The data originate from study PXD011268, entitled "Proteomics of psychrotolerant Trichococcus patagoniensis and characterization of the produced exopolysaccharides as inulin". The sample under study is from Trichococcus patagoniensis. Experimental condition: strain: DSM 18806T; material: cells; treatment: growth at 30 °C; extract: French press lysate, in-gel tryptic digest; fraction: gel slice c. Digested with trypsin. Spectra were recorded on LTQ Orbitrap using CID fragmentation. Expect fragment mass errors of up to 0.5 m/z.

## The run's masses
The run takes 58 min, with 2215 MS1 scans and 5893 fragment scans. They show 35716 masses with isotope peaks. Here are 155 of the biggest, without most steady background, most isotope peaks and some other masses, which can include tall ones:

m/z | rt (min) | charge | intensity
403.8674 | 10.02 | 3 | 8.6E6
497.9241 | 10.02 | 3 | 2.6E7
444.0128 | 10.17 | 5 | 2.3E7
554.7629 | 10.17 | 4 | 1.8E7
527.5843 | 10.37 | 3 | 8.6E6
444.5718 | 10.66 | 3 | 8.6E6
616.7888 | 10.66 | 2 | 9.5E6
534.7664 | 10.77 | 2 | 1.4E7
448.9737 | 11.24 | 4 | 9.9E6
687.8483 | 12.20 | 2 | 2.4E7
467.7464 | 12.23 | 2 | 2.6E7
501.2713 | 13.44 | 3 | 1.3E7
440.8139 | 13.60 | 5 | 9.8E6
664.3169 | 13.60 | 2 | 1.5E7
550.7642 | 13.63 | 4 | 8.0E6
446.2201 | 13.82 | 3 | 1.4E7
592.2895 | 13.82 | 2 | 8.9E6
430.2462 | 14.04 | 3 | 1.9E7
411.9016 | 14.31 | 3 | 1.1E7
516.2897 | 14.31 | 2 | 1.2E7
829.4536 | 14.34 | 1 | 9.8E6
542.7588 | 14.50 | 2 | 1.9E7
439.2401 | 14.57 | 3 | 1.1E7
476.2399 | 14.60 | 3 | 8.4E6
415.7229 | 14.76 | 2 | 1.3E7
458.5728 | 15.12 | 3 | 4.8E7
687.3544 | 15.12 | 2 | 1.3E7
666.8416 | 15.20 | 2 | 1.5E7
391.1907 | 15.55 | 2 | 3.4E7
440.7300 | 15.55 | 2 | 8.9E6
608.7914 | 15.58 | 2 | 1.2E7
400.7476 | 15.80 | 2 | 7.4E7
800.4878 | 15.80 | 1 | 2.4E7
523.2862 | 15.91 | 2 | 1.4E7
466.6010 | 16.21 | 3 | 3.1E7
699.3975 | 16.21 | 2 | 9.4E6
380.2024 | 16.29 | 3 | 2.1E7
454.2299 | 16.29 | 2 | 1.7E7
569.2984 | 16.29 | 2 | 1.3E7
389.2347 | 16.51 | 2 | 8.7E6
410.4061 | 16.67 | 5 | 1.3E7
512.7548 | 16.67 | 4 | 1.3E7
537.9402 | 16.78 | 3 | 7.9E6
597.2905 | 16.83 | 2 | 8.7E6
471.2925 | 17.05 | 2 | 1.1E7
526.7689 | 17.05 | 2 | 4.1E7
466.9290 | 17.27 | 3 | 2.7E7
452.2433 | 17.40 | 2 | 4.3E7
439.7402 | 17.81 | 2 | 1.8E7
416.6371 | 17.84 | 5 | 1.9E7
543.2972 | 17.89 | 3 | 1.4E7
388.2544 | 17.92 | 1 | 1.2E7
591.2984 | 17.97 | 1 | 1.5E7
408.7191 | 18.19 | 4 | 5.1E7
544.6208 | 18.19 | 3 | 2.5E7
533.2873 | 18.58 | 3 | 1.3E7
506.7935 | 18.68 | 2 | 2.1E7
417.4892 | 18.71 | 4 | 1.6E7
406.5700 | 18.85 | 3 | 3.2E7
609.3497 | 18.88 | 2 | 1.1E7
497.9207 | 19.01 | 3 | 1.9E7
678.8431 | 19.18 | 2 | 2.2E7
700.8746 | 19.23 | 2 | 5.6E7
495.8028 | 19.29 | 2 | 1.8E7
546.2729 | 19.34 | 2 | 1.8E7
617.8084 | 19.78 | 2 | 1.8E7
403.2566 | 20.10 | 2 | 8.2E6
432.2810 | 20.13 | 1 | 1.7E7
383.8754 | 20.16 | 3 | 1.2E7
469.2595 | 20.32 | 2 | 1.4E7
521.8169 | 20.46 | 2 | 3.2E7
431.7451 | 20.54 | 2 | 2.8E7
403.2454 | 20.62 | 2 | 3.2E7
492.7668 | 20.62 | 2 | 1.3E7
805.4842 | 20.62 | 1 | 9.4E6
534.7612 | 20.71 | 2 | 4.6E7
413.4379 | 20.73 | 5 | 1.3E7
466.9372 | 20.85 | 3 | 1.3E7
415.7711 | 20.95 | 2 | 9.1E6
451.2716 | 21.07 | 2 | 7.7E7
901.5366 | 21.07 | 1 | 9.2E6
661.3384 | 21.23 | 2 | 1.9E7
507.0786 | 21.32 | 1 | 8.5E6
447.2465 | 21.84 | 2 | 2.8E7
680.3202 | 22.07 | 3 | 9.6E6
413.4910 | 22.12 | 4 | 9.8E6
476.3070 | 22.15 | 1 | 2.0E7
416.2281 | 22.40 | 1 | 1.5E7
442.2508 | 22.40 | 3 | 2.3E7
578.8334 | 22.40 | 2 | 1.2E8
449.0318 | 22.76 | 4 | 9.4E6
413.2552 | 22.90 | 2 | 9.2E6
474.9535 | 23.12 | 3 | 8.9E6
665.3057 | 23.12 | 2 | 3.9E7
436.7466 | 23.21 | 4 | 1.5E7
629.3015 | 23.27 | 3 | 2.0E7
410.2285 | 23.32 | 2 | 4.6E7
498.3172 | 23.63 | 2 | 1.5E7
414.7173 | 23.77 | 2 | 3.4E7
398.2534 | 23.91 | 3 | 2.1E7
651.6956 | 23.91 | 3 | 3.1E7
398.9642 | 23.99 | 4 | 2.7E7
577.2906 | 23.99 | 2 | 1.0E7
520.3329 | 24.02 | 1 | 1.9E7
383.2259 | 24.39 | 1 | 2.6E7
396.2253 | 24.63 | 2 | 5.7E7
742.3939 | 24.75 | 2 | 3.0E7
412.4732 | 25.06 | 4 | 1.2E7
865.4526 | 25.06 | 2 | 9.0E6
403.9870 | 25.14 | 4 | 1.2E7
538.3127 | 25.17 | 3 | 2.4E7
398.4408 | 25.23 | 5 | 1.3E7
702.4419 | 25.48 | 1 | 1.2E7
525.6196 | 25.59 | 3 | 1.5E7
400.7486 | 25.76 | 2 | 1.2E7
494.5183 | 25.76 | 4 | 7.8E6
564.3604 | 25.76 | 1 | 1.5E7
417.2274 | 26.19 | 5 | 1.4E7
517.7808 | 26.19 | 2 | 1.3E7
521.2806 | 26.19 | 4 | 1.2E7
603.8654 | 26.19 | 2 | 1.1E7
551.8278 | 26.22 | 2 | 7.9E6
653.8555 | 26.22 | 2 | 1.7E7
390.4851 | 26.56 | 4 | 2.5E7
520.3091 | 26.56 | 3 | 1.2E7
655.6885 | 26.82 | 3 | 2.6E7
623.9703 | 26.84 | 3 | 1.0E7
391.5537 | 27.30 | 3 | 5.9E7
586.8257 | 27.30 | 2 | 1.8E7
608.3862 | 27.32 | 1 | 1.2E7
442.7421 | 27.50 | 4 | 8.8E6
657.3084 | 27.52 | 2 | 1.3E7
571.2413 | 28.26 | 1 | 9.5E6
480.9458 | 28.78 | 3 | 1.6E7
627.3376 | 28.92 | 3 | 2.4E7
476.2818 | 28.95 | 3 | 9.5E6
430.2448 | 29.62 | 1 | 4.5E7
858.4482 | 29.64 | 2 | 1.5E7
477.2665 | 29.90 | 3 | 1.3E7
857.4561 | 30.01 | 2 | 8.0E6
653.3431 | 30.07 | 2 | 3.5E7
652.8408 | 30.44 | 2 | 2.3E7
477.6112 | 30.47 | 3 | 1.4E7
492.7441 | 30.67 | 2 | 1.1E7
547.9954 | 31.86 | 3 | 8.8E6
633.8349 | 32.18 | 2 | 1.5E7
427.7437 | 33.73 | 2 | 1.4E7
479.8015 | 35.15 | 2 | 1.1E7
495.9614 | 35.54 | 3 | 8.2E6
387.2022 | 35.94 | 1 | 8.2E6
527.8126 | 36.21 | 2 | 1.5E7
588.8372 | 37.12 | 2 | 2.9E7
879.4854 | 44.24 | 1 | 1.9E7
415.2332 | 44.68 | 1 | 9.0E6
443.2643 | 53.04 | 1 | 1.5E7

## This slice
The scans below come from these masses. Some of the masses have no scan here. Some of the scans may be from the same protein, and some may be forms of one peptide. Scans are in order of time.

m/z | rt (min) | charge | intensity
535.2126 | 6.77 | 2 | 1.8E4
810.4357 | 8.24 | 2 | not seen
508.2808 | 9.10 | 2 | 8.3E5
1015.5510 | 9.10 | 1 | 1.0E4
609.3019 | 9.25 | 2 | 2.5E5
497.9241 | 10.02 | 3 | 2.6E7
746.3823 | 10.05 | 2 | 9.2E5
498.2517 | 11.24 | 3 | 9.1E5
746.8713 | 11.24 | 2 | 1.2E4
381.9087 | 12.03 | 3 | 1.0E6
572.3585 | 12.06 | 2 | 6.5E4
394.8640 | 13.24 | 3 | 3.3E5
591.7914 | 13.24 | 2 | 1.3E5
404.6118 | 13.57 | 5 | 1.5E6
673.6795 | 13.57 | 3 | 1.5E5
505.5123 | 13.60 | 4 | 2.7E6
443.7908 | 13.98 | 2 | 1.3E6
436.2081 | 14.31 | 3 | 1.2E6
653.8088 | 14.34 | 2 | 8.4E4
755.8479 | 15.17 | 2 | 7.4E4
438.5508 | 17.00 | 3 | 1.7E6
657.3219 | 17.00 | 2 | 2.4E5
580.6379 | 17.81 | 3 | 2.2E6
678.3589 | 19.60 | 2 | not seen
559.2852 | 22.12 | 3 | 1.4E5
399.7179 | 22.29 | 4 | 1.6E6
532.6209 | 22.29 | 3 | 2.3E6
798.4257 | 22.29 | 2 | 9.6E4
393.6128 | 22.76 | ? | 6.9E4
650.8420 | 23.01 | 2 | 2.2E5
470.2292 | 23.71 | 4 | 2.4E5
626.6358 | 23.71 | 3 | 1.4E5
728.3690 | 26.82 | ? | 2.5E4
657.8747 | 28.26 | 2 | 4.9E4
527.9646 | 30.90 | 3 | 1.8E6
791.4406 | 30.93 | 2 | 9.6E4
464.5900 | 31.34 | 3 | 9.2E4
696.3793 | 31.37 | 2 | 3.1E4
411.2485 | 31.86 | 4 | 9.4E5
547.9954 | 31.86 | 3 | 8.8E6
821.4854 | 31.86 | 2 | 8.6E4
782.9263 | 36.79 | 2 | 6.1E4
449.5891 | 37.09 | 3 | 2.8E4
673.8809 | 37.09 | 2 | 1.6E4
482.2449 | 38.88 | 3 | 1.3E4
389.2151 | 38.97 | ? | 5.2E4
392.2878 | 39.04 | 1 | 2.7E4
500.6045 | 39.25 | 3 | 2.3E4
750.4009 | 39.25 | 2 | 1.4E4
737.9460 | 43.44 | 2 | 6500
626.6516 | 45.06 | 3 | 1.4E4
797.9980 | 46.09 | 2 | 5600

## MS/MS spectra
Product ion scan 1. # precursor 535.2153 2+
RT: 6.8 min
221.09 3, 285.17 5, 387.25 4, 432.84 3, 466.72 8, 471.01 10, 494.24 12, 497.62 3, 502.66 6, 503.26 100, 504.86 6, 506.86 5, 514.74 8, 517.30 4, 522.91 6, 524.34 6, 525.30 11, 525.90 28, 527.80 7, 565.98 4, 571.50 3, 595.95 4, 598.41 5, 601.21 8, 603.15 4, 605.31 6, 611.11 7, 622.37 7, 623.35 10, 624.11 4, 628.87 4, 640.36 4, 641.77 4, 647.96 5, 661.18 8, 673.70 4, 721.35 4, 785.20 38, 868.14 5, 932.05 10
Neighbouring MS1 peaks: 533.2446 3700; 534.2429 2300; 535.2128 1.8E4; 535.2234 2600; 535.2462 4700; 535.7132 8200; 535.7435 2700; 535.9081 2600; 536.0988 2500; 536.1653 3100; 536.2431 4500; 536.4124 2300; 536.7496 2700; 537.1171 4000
Peak identities: y(6) 785.20; y(7) +M[Oxidation] 932.05; y(7)^2+ 466.72; b(2) +HM[Oxidation] 285.17; prec-H2O^2+ 525.90
Call: HM[Oxidation]YGM[Oxidation]NER
How sure: 95%
Other candidates: none found
Source protein: Small ribosomal subunit protein uS4 (rpsD, A0A2T5IR70)

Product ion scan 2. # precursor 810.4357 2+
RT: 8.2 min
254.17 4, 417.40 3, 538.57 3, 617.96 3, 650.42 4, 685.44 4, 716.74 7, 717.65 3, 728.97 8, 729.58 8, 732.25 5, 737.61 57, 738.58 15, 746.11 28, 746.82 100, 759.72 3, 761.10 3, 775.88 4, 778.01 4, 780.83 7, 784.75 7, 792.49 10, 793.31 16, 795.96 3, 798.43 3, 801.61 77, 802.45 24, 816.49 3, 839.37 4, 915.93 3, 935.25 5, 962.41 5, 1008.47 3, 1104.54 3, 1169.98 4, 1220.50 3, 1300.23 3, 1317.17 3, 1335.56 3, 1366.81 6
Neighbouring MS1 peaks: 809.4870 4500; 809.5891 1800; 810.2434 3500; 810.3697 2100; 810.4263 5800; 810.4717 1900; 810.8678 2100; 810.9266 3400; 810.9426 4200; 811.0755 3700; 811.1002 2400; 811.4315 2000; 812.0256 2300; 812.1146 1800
Peak identities: y(6) 685.44; y(10) 1104.54; y(12) +YV 1366.81; b(2) +RP 254.17; b(7) 798.43; b(13)^2+ 737.61; prec-H2O^2+ 801.61
Call: RPYVPGQHGPNNRK
How sure: 99%
Other candidates: none found
Source protein: Small ribosomal subunit protein uS4 (rpsD, A0A2T5IR70)

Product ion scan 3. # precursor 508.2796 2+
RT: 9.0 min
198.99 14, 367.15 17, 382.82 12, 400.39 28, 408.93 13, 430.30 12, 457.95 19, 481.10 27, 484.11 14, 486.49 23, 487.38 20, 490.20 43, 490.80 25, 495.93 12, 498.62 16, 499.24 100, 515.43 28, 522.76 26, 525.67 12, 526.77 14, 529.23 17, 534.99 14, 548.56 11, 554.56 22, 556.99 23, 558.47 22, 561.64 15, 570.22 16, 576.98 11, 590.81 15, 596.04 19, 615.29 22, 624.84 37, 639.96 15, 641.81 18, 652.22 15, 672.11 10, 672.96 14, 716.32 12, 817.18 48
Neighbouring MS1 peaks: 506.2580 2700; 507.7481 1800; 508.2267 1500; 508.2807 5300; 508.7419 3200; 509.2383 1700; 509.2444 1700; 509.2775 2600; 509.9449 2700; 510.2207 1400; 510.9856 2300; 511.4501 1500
Peak identities: y(4) 430.30; y(7) +GAG 615.29; y(8) +T 716.32; y(9) +T 817.18; b(2) +VV 198.99; b(6) 529.23; prec-H2O^2+ 499.24
Call: VVTTGAGSPAR
How sure: 99%
Other candidates: none found
Source protein: Probable nitronate monooxygenase (C8U37_10977, A0A2T5IKH5)

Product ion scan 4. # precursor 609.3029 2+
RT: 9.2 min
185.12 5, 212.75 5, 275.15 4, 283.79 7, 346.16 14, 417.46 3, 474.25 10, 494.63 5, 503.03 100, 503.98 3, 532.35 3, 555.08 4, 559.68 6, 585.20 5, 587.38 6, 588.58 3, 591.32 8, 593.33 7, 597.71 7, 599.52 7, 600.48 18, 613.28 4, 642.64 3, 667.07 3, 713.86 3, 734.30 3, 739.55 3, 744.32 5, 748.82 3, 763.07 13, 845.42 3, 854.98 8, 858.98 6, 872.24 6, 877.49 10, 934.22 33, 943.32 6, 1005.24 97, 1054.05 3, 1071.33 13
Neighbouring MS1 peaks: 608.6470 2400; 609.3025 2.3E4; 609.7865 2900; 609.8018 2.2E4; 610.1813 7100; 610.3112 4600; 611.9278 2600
Peak identities: y(2) +QK 275.15; y(3) +A 346.16; y(5) +GA 474.25; y(7) +C[Carbamidomethyl]E 763.07; y(8) +N 877.49; y(9) +G 934.22; y(10) +A 1005.24; y(10)^2+ 503.03; y(11)^2+ +I 559.68; b(7) 744.32; b(9) +GA 872.24; b(10) +A 943.32; b(11) +Q 1071.33; y(6)-H2O 585.20; a(2) 185.12; prec-H2O^2+ 600.48
Call: VIAGNC[Carbamidomethyl]EGAAQK
How sure: 99%
Other candidates: none found
Source protein: tRNA threonylcarbamoyladenosine biosynthesis protein TsaB (C8U37_12917, A0A2T5I990)

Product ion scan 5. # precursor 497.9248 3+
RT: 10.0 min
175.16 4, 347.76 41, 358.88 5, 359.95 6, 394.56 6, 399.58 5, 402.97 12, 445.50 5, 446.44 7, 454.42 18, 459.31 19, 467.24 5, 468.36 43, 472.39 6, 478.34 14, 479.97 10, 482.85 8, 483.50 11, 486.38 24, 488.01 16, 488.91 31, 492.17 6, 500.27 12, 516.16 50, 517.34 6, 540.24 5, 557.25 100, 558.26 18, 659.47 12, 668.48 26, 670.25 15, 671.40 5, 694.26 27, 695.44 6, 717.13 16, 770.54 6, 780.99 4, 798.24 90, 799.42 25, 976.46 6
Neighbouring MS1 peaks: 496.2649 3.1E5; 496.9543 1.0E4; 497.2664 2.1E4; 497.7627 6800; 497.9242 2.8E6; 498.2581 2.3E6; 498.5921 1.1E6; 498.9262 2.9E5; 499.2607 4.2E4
Compared with scan 2, this peptide measures about 128.10 Da lighter. Shared peaks include scan 2's b(7). Shifted by that mass: scan 2's y(6) to 557.25 (y(5) here), y(10) to 976.46 (y(9) here).
Peak identities: y(1) +R 175.16; y(3) +NN 402.97; y(4) +P 500.27; y(5) +G 557.25; y(6) +H 694.26; y(6)^2+ 347.76; y(9) +PGQ 976.46; y(9)^2+ 488.91; y(12)^2+ +PYV 668.48; b(4) 516.16; b(6) +PG 670.25; b(7) +Q 798.24; b(7)^2+ 399.58; b(8)^2+ +H 468.36; b(12)^2+ 659.47; y(5)-NH3 540.24; b(8)-H2O^2+ 459.31; b(4) 13C 517.34; y(5) 13C 558.26; b(6) 13C 671.40; y(6) 13C 695.44; b(7) 13C 799.42
Call: RPYVPGQHGPNNR
How sure: 99%
Other candidates: none found
Source protein: Small ribosomal subunit protein uS4 (rpsD, A0A2T5IR70)

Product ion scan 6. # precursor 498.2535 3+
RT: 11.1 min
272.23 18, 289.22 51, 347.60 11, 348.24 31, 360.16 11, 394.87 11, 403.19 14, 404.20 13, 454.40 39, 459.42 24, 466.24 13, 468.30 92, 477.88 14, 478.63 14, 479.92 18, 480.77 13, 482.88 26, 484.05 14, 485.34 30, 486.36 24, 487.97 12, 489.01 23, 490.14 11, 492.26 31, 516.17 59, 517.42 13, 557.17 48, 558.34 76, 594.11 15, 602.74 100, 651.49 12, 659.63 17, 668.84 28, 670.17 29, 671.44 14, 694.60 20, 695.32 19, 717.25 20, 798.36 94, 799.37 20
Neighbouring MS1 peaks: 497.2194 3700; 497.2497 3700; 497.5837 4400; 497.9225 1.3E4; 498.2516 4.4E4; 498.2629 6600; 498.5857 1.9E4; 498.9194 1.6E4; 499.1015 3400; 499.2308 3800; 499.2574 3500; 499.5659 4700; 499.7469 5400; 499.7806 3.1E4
Compared with scan 5, this peptide measures about 0.99 Da heavier. Shared peaks include that scan's b(4), b(6), b(7), b(8)^2+, y(6)^2+ and y(12)^2+.
Peak identities: y(2) +NR 289.22; y(5) +GPN[Deamidated] 558.34; y(6) +H 695.32; y(6)^2+ 348.24; y(12)^2+ 668.84; b(4) 516.17; b(6) +PG 670.17; b(7) +Q 798.36; b(8)^2+ +H 468.30; b(11)^2+ +GPN[Deamidated] 602.74; b(8)-H2O^2+ 459.42; prec-H2O^3+ 492.26; b(7) 13C 799.37
Call: RPYVPGQHGPN[Deamidated]NR
How sure: 98%
Other candidates: none found
Source protein: Small ribosomal subunit protein uS4 (rpsD, A0A2T5IR70)

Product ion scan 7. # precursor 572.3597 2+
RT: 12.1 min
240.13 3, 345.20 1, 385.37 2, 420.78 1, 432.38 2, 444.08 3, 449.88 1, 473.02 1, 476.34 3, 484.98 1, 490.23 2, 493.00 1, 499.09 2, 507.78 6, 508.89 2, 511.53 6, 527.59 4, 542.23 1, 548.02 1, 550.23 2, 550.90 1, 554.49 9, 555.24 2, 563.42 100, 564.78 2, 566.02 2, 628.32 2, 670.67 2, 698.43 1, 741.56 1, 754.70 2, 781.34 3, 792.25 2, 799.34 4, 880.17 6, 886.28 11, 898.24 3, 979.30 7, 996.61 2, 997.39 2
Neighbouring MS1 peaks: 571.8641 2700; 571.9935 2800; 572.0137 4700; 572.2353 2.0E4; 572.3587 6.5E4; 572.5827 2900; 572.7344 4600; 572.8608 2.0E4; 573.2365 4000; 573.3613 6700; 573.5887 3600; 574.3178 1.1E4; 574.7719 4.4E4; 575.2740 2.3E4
Peak identities: y(4) 444.08; y(8) 886.28; y(9)^2+ +K 507.78; b(8) 898.24; b(2)-H2O 240.13; b(9)-H2O 979.30; prec-H2O^2+ 563.42
Call: EKSKNLVVVK
How sure: 99%
Other candidates: none found
Source protein: Small ribosomal subunit protein uS4 (rpsD, A0A2T5IR70)

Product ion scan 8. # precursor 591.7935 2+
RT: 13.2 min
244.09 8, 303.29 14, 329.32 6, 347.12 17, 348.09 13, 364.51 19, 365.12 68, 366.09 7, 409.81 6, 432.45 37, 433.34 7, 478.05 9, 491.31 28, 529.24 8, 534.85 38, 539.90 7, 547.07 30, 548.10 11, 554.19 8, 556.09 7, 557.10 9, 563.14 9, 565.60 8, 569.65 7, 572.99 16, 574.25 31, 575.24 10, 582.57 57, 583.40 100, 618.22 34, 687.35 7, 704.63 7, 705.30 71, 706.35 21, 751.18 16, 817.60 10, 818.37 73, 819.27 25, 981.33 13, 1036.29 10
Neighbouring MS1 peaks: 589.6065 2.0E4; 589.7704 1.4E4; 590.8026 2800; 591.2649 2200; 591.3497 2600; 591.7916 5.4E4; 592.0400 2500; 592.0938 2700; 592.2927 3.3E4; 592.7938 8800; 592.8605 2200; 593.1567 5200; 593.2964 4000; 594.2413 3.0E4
Peak identities: y(2) +RK 303.29; y(3) +E 432.45; y(4) +D 547.07; y(5) +A 618.22; y(6) +S 705.30; y(7) +L 818.37; y(7)^2+ 409.81; y(8) +Y 981.33; y(8)^2+ 491.31; y(9)^2+ +S 534.85; b(3) +NSY 365.12; b(4) +L 478.05; b(7) +SAD 751.18; b(9) +ER 1036.29; y(4)-H2O 529.24; y(6)-H2O 687.35; b(3)-H2O 347.12; prec-H2O^2+ 582.57; b(3) 13C 366.09; y(3) 13C 433.34; y(4) 13C 548.10; y(6) 13C 706.35; y(7) 13C 819.27
Call: NSYLSADERK
How sure: 99%
Other candidates: none found
Source protein: Pantothenate synthetase (panC, A0A2T5IRB6)

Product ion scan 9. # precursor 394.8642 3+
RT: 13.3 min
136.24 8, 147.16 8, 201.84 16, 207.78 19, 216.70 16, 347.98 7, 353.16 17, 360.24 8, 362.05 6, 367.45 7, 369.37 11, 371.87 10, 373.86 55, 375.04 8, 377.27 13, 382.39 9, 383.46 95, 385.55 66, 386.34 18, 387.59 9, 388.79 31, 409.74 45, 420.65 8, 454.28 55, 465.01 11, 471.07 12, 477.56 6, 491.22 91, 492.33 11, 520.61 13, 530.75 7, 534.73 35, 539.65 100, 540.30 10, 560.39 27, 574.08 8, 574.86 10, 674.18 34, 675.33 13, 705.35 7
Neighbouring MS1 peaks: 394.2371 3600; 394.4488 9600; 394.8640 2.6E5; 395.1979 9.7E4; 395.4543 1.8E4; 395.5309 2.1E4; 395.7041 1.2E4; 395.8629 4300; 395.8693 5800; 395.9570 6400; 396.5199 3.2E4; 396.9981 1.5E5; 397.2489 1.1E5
The same neutral mass as scan 8, at another charge and at about the same time. Shared peaks include that scan's y(6), y(7)^2+, y(8)^2+ and y(9)^2+.
Peak identities: y(1) +K 147.16; y(3)^2+ +ER 216.70; y(6) +SAD 705.35; y(6)^2+ 353.16; y(7)^2+ +L 409.74; y(8)^2+ +Y 491.22; y(9)^2+ +S 534.73; b(3)-NH3 347.98; prec-H2O^3+ 388.79; imm(Y) 136.24
Call: NSYLSADERK
How sure: 99%
Other candidates: none found
Source protein: Pantothenate synthetase (panC, A0A2T5IRB6)

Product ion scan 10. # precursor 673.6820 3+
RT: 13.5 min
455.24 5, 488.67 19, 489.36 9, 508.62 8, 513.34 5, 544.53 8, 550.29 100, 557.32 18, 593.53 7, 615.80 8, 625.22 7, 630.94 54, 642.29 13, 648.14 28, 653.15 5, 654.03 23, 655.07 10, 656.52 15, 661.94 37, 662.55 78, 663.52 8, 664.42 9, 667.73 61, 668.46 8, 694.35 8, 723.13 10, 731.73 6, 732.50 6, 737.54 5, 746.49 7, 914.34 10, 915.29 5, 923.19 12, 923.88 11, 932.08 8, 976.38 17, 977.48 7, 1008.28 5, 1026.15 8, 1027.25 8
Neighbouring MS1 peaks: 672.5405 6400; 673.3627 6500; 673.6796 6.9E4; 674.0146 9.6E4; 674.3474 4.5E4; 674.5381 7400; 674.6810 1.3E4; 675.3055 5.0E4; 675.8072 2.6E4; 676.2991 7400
Relative to scan 5, this peptide measures about 527.27 Da heavier. Recurring here: that scan's y(5), y(6), y(9) and y(12)^2+. Moved by the same mass, divided by the ion's charge: scan 5's b(12)^2+ to 923.19 (b(16)^2+ here).
Peak identities: y(5) 557.32; y(6) +H 694.35; y(9) +PGQ 976.38; y(12)^2+ +PYV 668.46; y(13)^2+ +R 746.49; y(14)^3+ +R 550.29; y(16)^3+ +LE 630.94; b(16)^2+ 923.19; b(8)-H2O^2+ 513.34; b(12)-H2O^2+ 723.13; y(9)^2+ or b(12)^3+ 488.67; prec-H2O^3+ 667.73; y(9) 13C 977.48
Call: ELERRPYVPGQHGPNNR
How sure: 90%
Other candidates: none found
Source protein: Small ribosomal subunit protein uS4 (rpsD, A0A2T5IR70)

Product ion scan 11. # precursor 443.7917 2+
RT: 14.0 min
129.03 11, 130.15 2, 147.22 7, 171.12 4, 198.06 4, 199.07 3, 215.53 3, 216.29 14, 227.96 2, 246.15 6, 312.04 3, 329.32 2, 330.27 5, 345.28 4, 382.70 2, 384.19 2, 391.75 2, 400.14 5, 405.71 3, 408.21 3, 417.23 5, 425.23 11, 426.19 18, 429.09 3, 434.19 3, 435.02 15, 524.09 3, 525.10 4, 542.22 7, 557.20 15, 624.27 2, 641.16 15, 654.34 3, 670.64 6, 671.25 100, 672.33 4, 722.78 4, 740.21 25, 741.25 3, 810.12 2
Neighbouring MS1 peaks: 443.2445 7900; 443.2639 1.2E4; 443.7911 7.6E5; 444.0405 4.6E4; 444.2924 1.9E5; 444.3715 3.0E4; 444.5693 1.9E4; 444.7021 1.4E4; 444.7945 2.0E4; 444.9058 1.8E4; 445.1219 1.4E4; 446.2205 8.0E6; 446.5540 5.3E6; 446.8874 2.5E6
Peak identities: y(1) +K 147.22; y(2) +V 246.15; y(3) +V 345.28; y(5) +LV 557.20; y(6) +N 671.25; b(2) +SK 216.29; b(3) +N 330.27; b(5) +LV 542.22; b(6) +V 641.16; b(7) +V 740.21; y(1)-H2O 129.03; y(6)-NH3 654.34; b(2)-H2O 198.06; b(3)-H2O 312.04; b(4)-H2O 425.23; b(4)-NH3 426.19; b(5)-NH3 525.10; b(6)-NH3 624.27; prec-H2O^2+ 435.02; y(6) 13C 672.33; b(7) 13C 741.25
Call: SKNLVVVK
How sure: 99%
Other candidates: none found
Source protein: Small ribosomal subunit protein uS4 (rpsD, A0A2T5IR70)

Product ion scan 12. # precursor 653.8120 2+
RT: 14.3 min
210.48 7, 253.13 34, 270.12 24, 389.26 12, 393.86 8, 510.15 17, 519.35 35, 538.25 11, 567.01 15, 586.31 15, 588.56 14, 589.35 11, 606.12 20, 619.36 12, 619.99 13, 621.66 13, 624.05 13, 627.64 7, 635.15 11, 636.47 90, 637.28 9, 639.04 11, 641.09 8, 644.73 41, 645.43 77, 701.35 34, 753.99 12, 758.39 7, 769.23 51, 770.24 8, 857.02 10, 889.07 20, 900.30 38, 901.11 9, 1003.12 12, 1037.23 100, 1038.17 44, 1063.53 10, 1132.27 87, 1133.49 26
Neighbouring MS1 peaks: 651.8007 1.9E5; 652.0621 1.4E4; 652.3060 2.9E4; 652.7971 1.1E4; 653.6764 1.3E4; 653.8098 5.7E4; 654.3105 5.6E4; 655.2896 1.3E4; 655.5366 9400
Peak identities: y(5) 606.12; y(6) +Y 769.23; y(7) +M 900.30; y(8) +H 1037.23; y(8)^2+ 519.35; b(2) +LR 270.12; b(4) +HM 538.25; b(5) +Y 701.35; b(6) +G 758.39; b(7) +M 889.07; b(8) +N 1003.12; b(9) +E 1132.27; b(2)-NH3 253.13; b(3)-H2O 389.26; a(4) 510.15; prec-H2O^2+ 644.73; y(6) 13C 770.24; y(7) 13C 901.11; y(8) 13C 1038.17
Call: LRHMYGMNER
How sure: 99%
Other candidates: none found
Source protein: Small ribosomal subunit protein uS4 (rpsD, A0A2T5IR70)

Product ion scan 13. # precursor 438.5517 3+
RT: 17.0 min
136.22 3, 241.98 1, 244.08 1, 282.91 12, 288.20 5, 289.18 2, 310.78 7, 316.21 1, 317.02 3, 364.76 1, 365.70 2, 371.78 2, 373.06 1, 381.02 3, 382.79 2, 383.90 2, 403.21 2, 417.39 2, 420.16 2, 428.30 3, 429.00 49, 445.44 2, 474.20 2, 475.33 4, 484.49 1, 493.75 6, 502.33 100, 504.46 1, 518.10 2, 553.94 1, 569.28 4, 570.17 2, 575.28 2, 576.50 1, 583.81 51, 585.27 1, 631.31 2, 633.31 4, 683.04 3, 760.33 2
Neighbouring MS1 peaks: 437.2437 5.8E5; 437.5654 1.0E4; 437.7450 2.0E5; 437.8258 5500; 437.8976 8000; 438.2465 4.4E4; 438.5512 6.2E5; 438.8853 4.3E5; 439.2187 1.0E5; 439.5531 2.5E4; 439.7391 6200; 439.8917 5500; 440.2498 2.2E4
Peak identities: y(3) +KQK 403.21; y(8)^2+ 502.33; y(9)^2+ +Y 583.81; b(2) +FY 310.78; b(5) +NEE 683.04; a(2) 282.91
Call: FYNEELDKQK
How sure: 99%
Other candidates: none found
Source protein: Purine nucleoside phosphorylase DeoD-type (deoD, A0A2T5IKW3)

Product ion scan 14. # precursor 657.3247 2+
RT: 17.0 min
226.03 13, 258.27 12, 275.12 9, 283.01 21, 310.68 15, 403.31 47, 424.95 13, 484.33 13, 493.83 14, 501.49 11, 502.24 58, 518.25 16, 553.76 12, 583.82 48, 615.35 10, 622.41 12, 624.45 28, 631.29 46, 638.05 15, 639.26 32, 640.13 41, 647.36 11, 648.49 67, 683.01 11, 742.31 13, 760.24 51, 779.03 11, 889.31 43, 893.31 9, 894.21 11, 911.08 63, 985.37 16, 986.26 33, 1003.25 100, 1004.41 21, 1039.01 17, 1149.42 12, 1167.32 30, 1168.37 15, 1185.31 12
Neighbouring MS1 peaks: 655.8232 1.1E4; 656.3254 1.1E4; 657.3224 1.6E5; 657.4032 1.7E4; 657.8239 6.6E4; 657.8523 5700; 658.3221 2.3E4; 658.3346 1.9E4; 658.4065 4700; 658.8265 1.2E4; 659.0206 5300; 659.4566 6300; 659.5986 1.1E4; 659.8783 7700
Same neutral mass as scan 13, in a different charge state and at about the same time. Shared peaks include that scan's b(5), y(3), y(8)^2+ and y(9)^2+.
Peak identities: y(2) +QK 275.12; y(3) +K 403.31; y(4) +D 518.25; y(5) +L 631.29; y(6) +E 760.24; y(7) +E 889.31; y(8) +N 1003.25; y(8)^2+ 502.24; y(9)^2+ +Y 583.82; b(3) +FYN 424.95; b(5) +EE 683.01; b(7) +LD 911.08; b(9) +KQ 1167.32; y(6)-H2O 742.31; y(8)-H2O 985.37; b(6)-NH3 779.03; b(7)-H2O 893.31; b(7)-NH3 894.21; a(2) 283.01; b(9)-H2O or y(9)-NH3 1149.42; prec-H2O^2+ 648.49; y(8) 13C 1004.41; b(9) 13C 1168.37
Call: FYNEELDKQK
How sure: 99%
Other candidates: none found
Source protein: Purine nucleoside phosphorylase DeoD-type (deoD, A0A2T5IKW3)

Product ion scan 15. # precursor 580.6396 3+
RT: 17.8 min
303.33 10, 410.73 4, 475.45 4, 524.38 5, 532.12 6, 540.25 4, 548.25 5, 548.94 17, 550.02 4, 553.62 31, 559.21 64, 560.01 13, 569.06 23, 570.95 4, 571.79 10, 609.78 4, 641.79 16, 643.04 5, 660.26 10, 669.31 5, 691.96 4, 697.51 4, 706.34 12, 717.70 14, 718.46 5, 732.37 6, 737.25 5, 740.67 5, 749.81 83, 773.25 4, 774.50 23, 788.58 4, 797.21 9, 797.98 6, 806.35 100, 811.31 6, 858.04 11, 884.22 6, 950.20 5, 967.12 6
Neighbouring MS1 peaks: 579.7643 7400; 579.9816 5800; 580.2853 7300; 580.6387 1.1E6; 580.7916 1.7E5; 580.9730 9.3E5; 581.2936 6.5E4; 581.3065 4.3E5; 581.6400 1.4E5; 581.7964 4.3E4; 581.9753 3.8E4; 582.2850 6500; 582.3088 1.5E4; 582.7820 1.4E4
Peak identities: y(5) 660.26; y(6) +L 773.25; y(10)^2+ 641.79; y(11)^2+ +E 706.34; y(12)^2+ +S 749.81; y(13)^2+ +L 806.35; b(8) 967.12; b(11)^2+ +LQE 669.31; b(13)^2+ or y(13)-H2O^2+ 797.21
Call: KLSEYAM[Oxidation]QLQEKQK
How sure: 99%
Other candidates: none found
Source protein: Small ribosomal subunit protein uS4 (rpsD, A0A2T5IR70)

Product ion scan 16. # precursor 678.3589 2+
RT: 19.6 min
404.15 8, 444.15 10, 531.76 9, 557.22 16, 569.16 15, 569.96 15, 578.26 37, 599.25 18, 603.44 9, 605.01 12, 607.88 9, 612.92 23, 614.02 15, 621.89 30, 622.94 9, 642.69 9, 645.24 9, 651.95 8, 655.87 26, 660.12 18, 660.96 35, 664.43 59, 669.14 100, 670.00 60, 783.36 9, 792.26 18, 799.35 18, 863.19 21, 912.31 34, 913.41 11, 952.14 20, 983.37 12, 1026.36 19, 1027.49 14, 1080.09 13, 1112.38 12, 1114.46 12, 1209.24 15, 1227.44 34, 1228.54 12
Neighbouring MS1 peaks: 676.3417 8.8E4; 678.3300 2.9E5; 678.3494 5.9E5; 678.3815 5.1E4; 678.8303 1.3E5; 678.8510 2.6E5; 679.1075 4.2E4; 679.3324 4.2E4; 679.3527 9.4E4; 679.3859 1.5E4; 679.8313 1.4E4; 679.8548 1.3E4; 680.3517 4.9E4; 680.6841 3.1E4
Peak identities: none made
Call: not identified

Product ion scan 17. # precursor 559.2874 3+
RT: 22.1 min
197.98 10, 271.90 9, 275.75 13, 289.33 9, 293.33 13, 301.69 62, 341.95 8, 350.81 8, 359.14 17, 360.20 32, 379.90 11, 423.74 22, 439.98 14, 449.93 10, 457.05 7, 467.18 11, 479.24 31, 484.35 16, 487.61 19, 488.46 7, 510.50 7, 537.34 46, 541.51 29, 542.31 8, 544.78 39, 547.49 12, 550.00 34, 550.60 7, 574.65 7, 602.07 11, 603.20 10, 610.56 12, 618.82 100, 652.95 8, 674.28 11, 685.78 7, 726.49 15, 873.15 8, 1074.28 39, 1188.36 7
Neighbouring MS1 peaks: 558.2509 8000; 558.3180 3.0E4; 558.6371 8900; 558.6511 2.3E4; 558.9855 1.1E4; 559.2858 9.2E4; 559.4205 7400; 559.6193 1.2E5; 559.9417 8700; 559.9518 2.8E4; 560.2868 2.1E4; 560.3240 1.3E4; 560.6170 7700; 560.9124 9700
Peak identities: y(3) +ANR 360.20; y(5) +NK 602.07; y(5)^2+ 301.69; y(6)^2+ +D 359.14; y(7)^2+ +E 423.74; y(8)^2+ +K 487.61; y(9)^2+ +V 537.34; y(10)^2+ +Y 618.82; y(12)^2+ +SQ 726.49; y(12)^3+ 484.35; b(4) 439.98; b(9) 1074.28; b(10) +N 1188.36; y(2)-NH3 271.90; y(3)-H2O 341.95
Call: [Gln->pyro-Glu]-QLSQYVKEDNKANR
How sure: 99%
Other candidates: none found
Source protein: Pseudouridine synthase (C8U37_12715, A0A2T5I9Y5)

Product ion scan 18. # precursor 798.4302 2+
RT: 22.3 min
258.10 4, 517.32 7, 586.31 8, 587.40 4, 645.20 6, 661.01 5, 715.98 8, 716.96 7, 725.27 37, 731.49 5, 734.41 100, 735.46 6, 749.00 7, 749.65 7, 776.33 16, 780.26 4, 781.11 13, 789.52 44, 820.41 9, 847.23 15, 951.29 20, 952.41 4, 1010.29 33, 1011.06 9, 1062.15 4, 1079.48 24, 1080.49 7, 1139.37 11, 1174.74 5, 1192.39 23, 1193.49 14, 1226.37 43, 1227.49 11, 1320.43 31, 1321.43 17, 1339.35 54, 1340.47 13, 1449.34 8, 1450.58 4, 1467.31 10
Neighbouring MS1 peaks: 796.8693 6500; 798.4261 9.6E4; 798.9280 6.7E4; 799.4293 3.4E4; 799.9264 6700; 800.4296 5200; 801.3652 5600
Peak identities: y(4) 517.32; y(5) +Q 645.20; y(6) +M 776.33; y(7) +A 847.23; y(8) +Y 1010.29; y(9) +E 1139.37; y(10) +S 1226.37; y(11) +L 1339.35; y(12) +K 1467.31; y(12)^2+ 734.41; b(5) 586.31; b(6) +Y 749.00; b(7) +A 820.41; b(8) +M 951.29; b(9) +Q 1079.48; b(10) +L 1192.39; b(11) +Q 1320.43; y(2)-H2O 258.10; b(9)-NH3 1062.15; b(12)^2+ or y(12)-H2O^2+ 725.27; prec-H2O^2+ 789.52; b(8) 13C 952.41; b(9) 13C 1080.49; b(10) 13C 1193.49; y(10) 13C 1227.49; b(11) 13C 1321.43; y(11) 13C 1340.47
Call: KKLSEYAMQLQEK
How sure: 99%
Other candidates: none found
Source protein: Small ribosomal subunit protein uS4 (rpsD, A0A2T5IR70)

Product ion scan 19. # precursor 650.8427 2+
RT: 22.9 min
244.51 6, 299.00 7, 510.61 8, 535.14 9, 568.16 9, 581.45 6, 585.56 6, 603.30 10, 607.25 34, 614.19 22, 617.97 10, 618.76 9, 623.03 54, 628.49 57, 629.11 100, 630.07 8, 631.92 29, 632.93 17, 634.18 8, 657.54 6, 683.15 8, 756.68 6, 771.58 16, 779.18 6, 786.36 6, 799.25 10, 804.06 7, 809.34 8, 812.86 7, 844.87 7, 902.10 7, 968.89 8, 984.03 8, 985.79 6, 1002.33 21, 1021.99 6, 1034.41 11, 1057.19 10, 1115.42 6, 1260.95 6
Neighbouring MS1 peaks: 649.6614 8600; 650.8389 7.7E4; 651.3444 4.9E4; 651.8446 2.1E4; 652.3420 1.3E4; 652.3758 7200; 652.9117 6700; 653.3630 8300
Peak identities: y(7) 786.36; y(9) +SE 1002.33; y(10) +I 1115.42; b(3) +NAI 299.00; b(10) 1057.19
Call: NAISETIQAEPK
How sure: 90%
Other candidates: none found
Source protein: Pantothenate synthetase (panC, A0A2T5IRB6)

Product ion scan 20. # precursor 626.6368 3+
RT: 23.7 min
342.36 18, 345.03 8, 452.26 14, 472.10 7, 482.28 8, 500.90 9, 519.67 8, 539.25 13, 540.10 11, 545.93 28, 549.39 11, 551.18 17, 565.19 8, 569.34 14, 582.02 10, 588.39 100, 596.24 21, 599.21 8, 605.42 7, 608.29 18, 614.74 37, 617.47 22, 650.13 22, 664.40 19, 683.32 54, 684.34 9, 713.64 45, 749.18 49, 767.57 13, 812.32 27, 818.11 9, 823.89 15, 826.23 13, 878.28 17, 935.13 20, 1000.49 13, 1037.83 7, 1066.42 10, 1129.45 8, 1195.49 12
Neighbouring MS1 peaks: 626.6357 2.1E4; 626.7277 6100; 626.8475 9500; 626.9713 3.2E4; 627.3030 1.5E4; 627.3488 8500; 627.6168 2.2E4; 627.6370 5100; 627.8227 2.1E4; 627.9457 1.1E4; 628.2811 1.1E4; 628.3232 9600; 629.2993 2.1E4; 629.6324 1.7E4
Peak identities: y(3) +IGR 345.03; y(4) +H 482.28; y(5) +G 539.25; y(6) +G 596.24; y(7) +S 683.32; y(7)^2+ 342.36; y(8) +E 812.32; y(9)^2+ +M 472.10; y(10) +G 1000.49; y(10)^2+ 500.90; y(11) +E 1129.45; y(11)^2+ 565.19; y(12)^2+ +V 614.74; y(13)^2+ +V 664.40; y(14)^2+ +V 713.64; y(16)^2+ +HA 818.11; y(16)^3+ 545.93; y(17)^3+ +A 569.34; y(18)^3+ +G 588.39; b(5) 452.26; b(6) +V 551.18; b(7) +V 650.13; b(9) +VE 878.28; b(11) +GM 1066.42; b(12) +E 1195.49; b(16)^2+ 767.57; b(17)^2+ +I 823.89; b(8) or y(15)^2+ 749.18; y(7) 13C 684.34
Call: DGAHAVVVEGMESGGHIGR
How sure: 99%
Other candidates: none found
Source protein: Probable nitronate monooxygenase (C8U37_10977, A0A2T5IKH5)

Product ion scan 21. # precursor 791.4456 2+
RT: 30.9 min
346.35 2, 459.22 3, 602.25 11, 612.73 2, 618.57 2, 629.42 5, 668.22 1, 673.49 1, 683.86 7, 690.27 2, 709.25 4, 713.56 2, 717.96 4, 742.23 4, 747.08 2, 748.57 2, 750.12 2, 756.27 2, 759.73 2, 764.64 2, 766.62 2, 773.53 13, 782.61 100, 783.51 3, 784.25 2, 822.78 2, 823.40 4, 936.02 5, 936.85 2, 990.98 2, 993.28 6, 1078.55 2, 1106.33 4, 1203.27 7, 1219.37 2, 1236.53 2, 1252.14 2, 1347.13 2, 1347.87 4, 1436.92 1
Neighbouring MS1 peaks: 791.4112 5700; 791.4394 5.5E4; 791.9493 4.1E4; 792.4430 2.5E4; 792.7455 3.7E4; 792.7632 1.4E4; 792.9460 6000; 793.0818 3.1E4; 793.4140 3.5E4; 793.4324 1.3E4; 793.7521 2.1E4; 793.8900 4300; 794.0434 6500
Peak identities: y(6) 629.42; y(8) +GH 823.40; y(12)^2+ 602.25; y(13)^2+ +Y 683.86; b(12) 1236.53; b(7)-NH3 742.23; prec-H2O^2+ 782.61
Call: QSYPLGLGHAVLQAK
How sure: 99%
Other candidates: none found
Source protein: UTP--glucose-1-phosphate uridylyltransferase (C8U37_106133, A0A2T5IMF1)

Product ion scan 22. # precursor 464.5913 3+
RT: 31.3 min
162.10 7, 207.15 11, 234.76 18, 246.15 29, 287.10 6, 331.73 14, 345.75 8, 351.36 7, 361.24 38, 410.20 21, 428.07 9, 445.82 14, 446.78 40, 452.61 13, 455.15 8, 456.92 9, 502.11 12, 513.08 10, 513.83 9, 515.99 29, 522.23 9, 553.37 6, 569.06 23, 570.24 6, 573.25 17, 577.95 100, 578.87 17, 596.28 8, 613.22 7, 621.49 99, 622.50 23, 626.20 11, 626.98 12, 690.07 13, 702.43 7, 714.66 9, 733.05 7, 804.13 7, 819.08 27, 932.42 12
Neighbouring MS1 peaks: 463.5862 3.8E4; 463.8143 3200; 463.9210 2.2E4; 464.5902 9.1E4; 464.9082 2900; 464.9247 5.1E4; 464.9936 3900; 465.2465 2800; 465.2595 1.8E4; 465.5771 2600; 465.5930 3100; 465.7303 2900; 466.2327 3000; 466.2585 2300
Peak identities: y(2) +AR 246.15; y(3) +D 361.24; y(5) +LV 573.25; y(6) +E 702.43; b(4) 428.07; b(6)^2+ +YV 345.75; b(8) +EL 932.42; b(7)^2+ or b(4)-H2O 410.20
Call: AKIDYVELVDAR
How sure: 99%
Other candidates: none found
Source protein: Pantothenate synthetase (panC, A0A2T5IRB6)

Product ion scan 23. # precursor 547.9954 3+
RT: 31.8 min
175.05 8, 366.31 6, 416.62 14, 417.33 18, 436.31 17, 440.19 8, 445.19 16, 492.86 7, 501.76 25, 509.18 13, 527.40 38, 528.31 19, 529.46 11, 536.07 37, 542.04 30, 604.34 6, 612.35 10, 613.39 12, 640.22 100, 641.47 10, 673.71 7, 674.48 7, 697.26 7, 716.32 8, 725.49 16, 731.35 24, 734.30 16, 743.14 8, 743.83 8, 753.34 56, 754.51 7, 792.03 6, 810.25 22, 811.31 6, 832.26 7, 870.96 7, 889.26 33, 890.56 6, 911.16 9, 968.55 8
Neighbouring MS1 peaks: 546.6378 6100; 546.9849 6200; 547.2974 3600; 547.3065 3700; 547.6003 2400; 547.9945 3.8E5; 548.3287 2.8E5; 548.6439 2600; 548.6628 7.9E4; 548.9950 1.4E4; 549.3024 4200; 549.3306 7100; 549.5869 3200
Peak identities: y(1) +R 175.05; y(5) 674.48; y(6) +G 731.35; y(7) +T 832.26; y(7)^2+ 416.62; y(8) +G 889.26; y(8)^2+ 445.19; y(9)^2+ +L 501.76; y(14)^2+ 743.14; b(4) 440.19; b(5) +S 527.40; b(6) +L 640.22; b(7) +L 753.34; b(8) +G 810.25; b(10) +TG 968.55; b(12)^2+ +KE 613.39; y(8)-H2O^2+ 436.31; y(9)-H2O^2+ 492.86; b(5)-H2O 509.18; b(12)-H2O^2+ 604.34; b(14)-H2O^2+ 725.49; a(6) 612.35; b(14)^2+ or y(14)-H2O^2+ 734.30; prec-H2O^3+ 542.04; b(7) 13C 754.51; b(8) 13C 811.31
Call: RLGISLLGTGKELER
How sure: 99%
Other candidates: none found
Source protein: Small ribosomal subunit protein uS4 (rpsD, A0A2T5IR70)

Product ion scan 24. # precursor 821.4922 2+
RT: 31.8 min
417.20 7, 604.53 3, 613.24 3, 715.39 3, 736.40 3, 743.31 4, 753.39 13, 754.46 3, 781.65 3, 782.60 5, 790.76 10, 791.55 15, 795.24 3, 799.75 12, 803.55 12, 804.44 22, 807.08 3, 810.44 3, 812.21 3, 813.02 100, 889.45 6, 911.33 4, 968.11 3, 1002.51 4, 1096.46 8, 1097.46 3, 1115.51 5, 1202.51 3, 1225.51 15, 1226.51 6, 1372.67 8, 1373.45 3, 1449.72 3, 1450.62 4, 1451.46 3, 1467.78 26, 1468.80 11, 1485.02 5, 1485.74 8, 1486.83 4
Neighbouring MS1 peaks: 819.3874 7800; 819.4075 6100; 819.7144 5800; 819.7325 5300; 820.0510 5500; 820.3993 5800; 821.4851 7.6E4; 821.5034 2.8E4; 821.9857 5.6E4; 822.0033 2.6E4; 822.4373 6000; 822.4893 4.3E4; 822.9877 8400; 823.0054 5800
Same neutral mass as scan 23, at another charge and at about the same time. The peaks in common include scan 23's b(7), b(8), y(8) and y(14)^2+.
Peak identities: y(3) +LER 417.20; y(8) 889.45; y(9) +L 1002.51; y(10) +L 1115.51; y(11) +S 1202.51; y(13) +GI 1372.67; y(14) +L 1485.74; y(14)^2+ 743.31; b(7) 753.39; b(8) +G 810.44; b(9) +T 911.33; b(11) +GK 1096.46; b(12) +E 1225.51; b(14) +LE 1467.78; b(7)-NH3 736.40; b(14)-H2O 1449.72; b(14)-NH3 1450.62; b(7) 13C 754.46; b(12) 13C 1226.51; b(14)-NH3 13C 1451.46; b(14) 13C 1468.80; y(14) 13C 1486.83
Call: RLGISLLGTGKELER
How sure: 99%
Other candidates: none found
Source protein: Small ribosomal subunit protein uS4 (rpsD, A0A2T5IR70)

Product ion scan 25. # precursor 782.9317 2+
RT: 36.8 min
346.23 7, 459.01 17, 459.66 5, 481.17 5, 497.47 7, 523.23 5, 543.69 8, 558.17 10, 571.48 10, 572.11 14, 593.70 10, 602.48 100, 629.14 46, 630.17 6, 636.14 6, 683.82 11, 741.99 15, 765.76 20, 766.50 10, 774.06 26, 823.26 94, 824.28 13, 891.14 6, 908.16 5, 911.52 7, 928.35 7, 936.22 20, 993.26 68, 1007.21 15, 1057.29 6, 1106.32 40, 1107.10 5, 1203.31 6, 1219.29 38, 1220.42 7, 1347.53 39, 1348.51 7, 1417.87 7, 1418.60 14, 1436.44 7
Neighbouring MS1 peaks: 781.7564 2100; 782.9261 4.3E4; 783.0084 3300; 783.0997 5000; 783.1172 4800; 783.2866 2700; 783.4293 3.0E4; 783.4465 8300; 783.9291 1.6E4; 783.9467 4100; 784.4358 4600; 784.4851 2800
Relative to scan 21, this peptide measures about 17.03 Da lighter. Recurring here: that scan's y(8), y(12)^2+ and y(13)^2+. Moved by the same mass: that scan's b(12) to 1219.29.
Peak identities: y(3) +QAK 346.23; y(5) +VL 558.17; y(7) +HA 766.50; y(8) +G 823.26; y(10) +GL 993.26; y(12) +PL 1203.31; y(12)^2+ 602.48; y(13)^2+ +Y 683.82; b(5) 572.11; b(7) +GL 741.99; b(10) +GHA 1007.21; b(12) +VL 1219.29; b(13) +Q 1347.53; b(14) +A 1418.60; y(14)-NH3 1436.44; a(9) 908.16; b(4) or y(4) 459.01; y(6) or b(6) 629.14; b(9) or y(9) 936.22; y(11) or b(11) 1106.32; y(8) 13C 824.28; b(12) 13C 1220.42
Call: [Gln->pyro-Glu]-QSYPLGLGHAVLQAK
How sure: 99%
Other candidates: none found
Source protein: UTP--glucose-1-phosphate uridylyltransferase (C8U37_106133, A0A2T5IMF1)

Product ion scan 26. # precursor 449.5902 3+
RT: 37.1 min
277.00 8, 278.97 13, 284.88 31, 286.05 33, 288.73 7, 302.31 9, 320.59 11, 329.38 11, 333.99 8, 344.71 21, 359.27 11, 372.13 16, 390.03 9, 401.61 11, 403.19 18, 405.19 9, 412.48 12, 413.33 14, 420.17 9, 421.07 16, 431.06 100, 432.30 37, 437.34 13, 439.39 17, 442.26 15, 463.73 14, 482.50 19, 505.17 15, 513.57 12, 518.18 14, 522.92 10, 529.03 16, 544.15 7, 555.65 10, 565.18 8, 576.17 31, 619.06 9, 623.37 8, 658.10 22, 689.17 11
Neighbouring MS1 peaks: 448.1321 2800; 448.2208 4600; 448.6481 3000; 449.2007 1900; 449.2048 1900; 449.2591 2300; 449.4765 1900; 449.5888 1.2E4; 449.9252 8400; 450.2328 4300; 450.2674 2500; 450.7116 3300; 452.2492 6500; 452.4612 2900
Peak identities: y(5) 576.17; y(5)^2+ 288.73; y(6) +I 689.17; b(4) 442.26; b(10)^2+ 544.15
Call: KSILSEIDNSLK
How sure: 98%
Other candidates: none found
Source protein: Aryl-alcohol dehydrogenase-like predicted oxidoreductase (C8U37_1158, A0A2T5IGK0)

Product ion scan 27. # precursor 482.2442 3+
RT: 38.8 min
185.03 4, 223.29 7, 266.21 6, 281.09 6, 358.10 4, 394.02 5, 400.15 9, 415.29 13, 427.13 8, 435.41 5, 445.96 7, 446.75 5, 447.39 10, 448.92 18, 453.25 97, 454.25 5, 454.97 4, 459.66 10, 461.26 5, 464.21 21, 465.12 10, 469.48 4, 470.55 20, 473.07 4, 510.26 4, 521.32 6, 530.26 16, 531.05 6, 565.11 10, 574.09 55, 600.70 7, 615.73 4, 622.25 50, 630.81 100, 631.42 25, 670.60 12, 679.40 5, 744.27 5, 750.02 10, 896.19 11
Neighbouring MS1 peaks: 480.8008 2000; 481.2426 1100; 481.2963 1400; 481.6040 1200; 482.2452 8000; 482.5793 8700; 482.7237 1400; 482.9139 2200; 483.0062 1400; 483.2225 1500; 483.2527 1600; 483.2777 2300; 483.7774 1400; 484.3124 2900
Peak identities: y(7)^2+ 448.92; y(8)^2+ +Y 530.26; y(9)^2+ +S 574.09; y(10)^2+ +N 630.81; y(11)^3+ +P 453.25; b(2) +SP 185.03; y(11)-H2O^2+ 670.60; b(3)-H2O 281.09
Call: SPNSYFGELFKR
How sure: 90%
Other candidates: none found
Source protein: RpiR family transcriptional regulator (C8U37_11412, A0A2T5IHF0)

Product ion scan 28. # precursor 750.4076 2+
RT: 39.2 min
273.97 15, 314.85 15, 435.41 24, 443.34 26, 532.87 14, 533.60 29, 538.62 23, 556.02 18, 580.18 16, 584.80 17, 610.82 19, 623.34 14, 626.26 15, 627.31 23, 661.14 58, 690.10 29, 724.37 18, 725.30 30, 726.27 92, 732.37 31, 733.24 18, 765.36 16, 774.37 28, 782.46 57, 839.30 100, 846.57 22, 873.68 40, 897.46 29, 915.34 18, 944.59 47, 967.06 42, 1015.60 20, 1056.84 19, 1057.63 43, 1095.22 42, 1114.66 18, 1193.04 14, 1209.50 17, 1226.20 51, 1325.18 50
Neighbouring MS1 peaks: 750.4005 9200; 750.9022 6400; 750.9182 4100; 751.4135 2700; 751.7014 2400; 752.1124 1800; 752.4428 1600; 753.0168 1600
Peak identities: y(2) +VR 273.97; y(5) +QQM 661.14; y(6) +I 774.37; y(7) +V 873.68; y(8) +A 944.59; y(9) +L 1057.63; b(3) +DAQ 314.85; b(4) +Q 443.34; b(5) +L 556.02; b(6) +A 627.31; b(7) +V 726.27; b(8) +I 839.30; b(11)-NH3 1209.50
Call: DAQQLAVIQQMVR
How sure: 99%
Other candidates: none found
Source protein: Pantothenate synthetase (panC, A0A2T5IRB6)

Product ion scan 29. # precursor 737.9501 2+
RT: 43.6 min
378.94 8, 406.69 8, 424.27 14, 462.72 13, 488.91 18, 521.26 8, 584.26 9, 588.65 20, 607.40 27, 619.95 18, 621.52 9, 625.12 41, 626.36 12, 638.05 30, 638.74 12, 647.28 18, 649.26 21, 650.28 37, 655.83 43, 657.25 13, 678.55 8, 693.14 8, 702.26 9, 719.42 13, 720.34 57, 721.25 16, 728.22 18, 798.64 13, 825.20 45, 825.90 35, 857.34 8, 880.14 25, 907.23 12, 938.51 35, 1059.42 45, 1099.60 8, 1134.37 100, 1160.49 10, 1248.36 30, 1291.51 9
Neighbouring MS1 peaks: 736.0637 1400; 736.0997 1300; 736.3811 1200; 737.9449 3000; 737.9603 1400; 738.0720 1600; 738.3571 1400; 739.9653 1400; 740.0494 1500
Peak identities: y(6) 728.22; y(7) +P 825.20; y(8) +L 938.51; y(10) +PV 1134.37; y(11) +N 1248.36; y(11)^2+ 625.12; b(6) 650.28
Call: IINPVLPIELPEK
How sure: 90%
Other candidates: none found
Source protein: Uncharacterized protein YjbI with pentapeptide repeats (C8U37_11911, A0A2T5IDT2)

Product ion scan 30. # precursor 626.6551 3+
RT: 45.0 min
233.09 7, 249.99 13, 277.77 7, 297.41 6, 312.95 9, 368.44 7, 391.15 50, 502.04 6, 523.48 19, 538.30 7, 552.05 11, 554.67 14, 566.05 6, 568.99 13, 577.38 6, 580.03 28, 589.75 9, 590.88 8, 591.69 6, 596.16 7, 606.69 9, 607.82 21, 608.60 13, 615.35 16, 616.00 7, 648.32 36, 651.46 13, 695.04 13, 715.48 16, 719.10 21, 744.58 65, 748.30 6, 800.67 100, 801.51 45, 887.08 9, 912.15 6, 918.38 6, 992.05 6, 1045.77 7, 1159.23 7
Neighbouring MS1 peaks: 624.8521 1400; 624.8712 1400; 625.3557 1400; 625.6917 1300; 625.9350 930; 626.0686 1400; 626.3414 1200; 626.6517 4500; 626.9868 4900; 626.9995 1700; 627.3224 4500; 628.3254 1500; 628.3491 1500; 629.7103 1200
Peak identities: y(5) 577.38; y(6) +A 648.32; y(7) +A 719.10; y(13)^2+ 695.04; y(14)^2+ +V 744.58; y(15)^2+ +L 800.67; b(3) +NYL 391.15; b(8) 918.38; b(11)^2+ +KLA 616.00; b(12)^2+ +A 651.46; b(11)-H2O^2+ 606.69; a(2) 249.99
Call: NYLVELGEKLAAEDEGK
How sure: 99%
Other candidates: none found
Source protein: UTP--glucose-1-phosphate uridylyltransferase (C8U37_106133, A0A2T5IMF1)

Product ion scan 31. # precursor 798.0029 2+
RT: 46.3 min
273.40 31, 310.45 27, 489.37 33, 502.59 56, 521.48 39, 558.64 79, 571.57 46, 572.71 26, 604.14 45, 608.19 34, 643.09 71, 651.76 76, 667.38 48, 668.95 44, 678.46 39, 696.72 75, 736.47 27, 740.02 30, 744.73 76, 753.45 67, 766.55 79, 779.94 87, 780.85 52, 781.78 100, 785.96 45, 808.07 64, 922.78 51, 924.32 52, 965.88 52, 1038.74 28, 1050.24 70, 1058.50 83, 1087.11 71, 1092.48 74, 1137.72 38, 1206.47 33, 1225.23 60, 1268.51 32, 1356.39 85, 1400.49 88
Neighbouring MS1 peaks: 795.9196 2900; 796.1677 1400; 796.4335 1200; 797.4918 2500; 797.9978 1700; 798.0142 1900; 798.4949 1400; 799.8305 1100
Peak identities: none made
Call: unassigned

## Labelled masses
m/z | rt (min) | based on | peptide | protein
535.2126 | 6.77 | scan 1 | HM[Oxidation]YGM[Oxidation]NER | rpsD
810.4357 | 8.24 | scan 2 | RPYVPGQHGPNNRK | rpsD
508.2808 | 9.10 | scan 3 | VVTTGAGSPAR | Probable nitronate monooxygenase (A0A2T5IKH5)
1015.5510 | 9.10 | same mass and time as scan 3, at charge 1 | VVTTGAGSPAR | Probable nitronate monooxygenase (A0A2T5IKH5)
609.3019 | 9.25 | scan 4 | VIAGNC[Carbamidomethyl]EGAAQK | tRNA threonylcarbamoyladenosine biosynthesis protein TsaB (A0A2T5I990)
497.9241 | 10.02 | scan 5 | RPYVPGQHGPNNR | rpsD
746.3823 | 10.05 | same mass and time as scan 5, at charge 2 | RPYVPGQHGPNNR | rpsD
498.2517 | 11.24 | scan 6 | RPYVPGQHGPN[Deamidated]NR | rpsD
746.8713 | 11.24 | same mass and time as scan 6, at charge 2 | RPYVPGQHGPN[Deamidated]NR | rpsD
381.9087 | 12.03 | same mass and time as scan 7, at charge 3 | EKSKNLVVVK | rpsD
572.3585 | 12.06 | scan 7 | EKSKNLVVVK | rpsD
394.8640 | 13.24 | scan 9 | NSYLSADERK | panC
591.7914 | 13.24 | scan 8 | NSYLSADERK | panC
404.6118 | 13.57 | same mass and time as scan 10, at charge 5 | ELERRPYVPGQHGPNNR | rpsD
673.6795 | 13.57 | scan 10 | ELERRPYVPGQHGPNNR | rpsD
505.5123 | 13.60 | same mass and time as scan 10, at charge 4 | ELERRPYVPGQHGPNNR | rpsD
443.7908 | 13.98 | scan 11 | SKNLVVVK | rpsD
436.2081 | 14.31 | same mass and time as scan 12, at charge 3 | LRHMYGMNER | rpsD
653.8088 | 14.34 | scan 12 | LRHMYGMNER | rpsD
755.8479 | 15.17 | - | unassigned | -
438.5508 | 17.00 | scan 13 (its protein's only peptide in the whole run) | FYNEELDKQK | deoD (rests on one peptide)
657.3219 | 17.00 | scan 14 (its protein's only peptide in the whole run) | FYNEELDKQK | deoD (rests on one peptide)
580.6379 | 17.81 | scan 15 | KLSEYAM[Oxidation]QLQEKQK | rpsD
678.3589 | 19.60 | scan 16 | unassigned | -
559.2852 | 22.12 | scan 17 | [Gln->pyro-Glu]-QLSQYVKEDNKANR | Pseudouridine synthase (A0A2T5I9Y5)
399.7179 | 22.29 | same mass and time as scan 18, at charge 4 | KKLSEYAMQLQEK | rpsD
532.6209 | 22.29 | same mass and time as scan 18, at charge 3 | KKLSEYAMQLQEK | rpsD
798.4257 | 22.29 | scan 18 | KKLSEYAMQLQEK | rpsD
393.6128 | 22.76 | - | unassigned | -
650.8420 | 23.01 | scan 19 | NAISETIQAEPK | panC
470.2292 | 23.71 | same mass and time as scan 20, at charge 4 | DGAHAVVVEGMESGGHIGR | Probable nitronate monooxygenase (A0A2T5IKH5)
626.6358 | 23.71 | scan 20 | DGAHAVVVEGMESGGHIGR | Probable nitronate monooxygenase (A0A2T5IKH5)
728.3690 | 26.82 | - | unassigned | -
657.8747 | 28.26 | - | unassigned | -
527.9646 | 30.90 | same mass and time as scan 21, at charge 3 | QSYPLGLGHAVLQAK | UTP--glucose-1-phosphate uridylyltransferase (A0A2T5IMF1)
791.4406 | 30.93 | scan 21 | QSYPLGLGHAVLQAK | UTP--glucose-1-phosphate uridylyltransferase (A0A2T5IMF1)
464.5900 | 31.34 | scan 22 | AKIDYVELVDAR | panC
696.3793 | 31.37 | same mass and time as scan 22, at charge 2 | AKIDYVELVDAR | panC
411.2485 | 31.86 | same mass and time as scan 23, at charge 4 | RLGISLLGTGKELER | rpsD
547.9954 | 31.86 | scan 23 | RLGISLLGTGKELER | rpsD
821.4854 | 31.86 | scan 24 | RLGISLLGTGKELER | rpsD
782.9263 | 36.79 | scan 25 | [Gln->pyro-Glu]-QSYPLGLGHAVLQAK | UTP--glucose-1-phosphate uridylyltransferase (A0A2T5IMF1)
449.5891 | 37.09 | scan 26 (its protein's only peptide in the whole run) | KSILSEIDNSLK | Aryl-alcohol dehydrogenase-like predicted oxidoreductase (A0A2T5IGK0) (rests on one peptide)
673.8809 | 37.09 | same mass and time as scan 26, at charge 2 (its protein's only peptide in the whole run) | KSILSEIDNSLK | Aryl-alcohol dehydrogenase-like predicted oxidoreductase (A0A2T5IGK0) (rests on one peptide)
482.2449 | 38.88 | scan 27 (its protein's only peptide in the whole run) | SPNSYFGELFKR | RpiR family transcriptional regulator (A0A2T5IHF0) (rests on one peptide)
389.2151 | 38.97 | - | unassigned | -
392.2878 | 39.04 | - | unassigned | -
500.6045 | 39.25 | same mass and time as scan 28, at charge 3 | DAQQLAVIQQMVR | panC
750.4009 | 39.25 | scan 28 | DAQQLAVIQQMVR | panC
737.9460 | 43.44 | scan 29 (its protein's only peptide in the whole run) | IINPVLPIELPEK | Uncharacterized protein YjbI with pentapeptide repeats (A0A2T5IDT2) (rests on one peptide)
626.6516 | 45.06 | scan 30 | NYLVELGEKLAAEDEGK | UTP--glucose-1-phosphate uridylyltransferase (A0A2T5IMF1)
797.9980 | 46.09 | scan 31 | unassigned | -

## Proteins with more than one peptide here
- Scans 1, 2, 5, 6, 7, 10, 11, 12, 15, 18, 23 and 24: 10 peptides of Small ribosomal subunit protein uS4 (rpsD, A0A2T5IR70). These scans cover residues 14-66 and 144-153 of its 203 residues.
- Scans 3 and 20: 2 peptides of Probable nitronate monooxygenase (C8U37_10977, A0A2T5IKH5). These scans cover residues 91-101 and 129-147 of its 319 residues.
- Scans 8, 9, 19, 22 and 28: 4 peptides of Pantothenate synthetase (panC, A0A2T5IRB6). These scans cover residues 150-162, 188-197 and 225-248 of its 280 residues.
- Scans 21, 25 and 30: 2 peptides of UTP--glucose-1-phosphate uridylyltransferase (C8U37_106133, A0A2T5IMF1). These scans cover residues 103-117 and 281-297 of its 297 residues.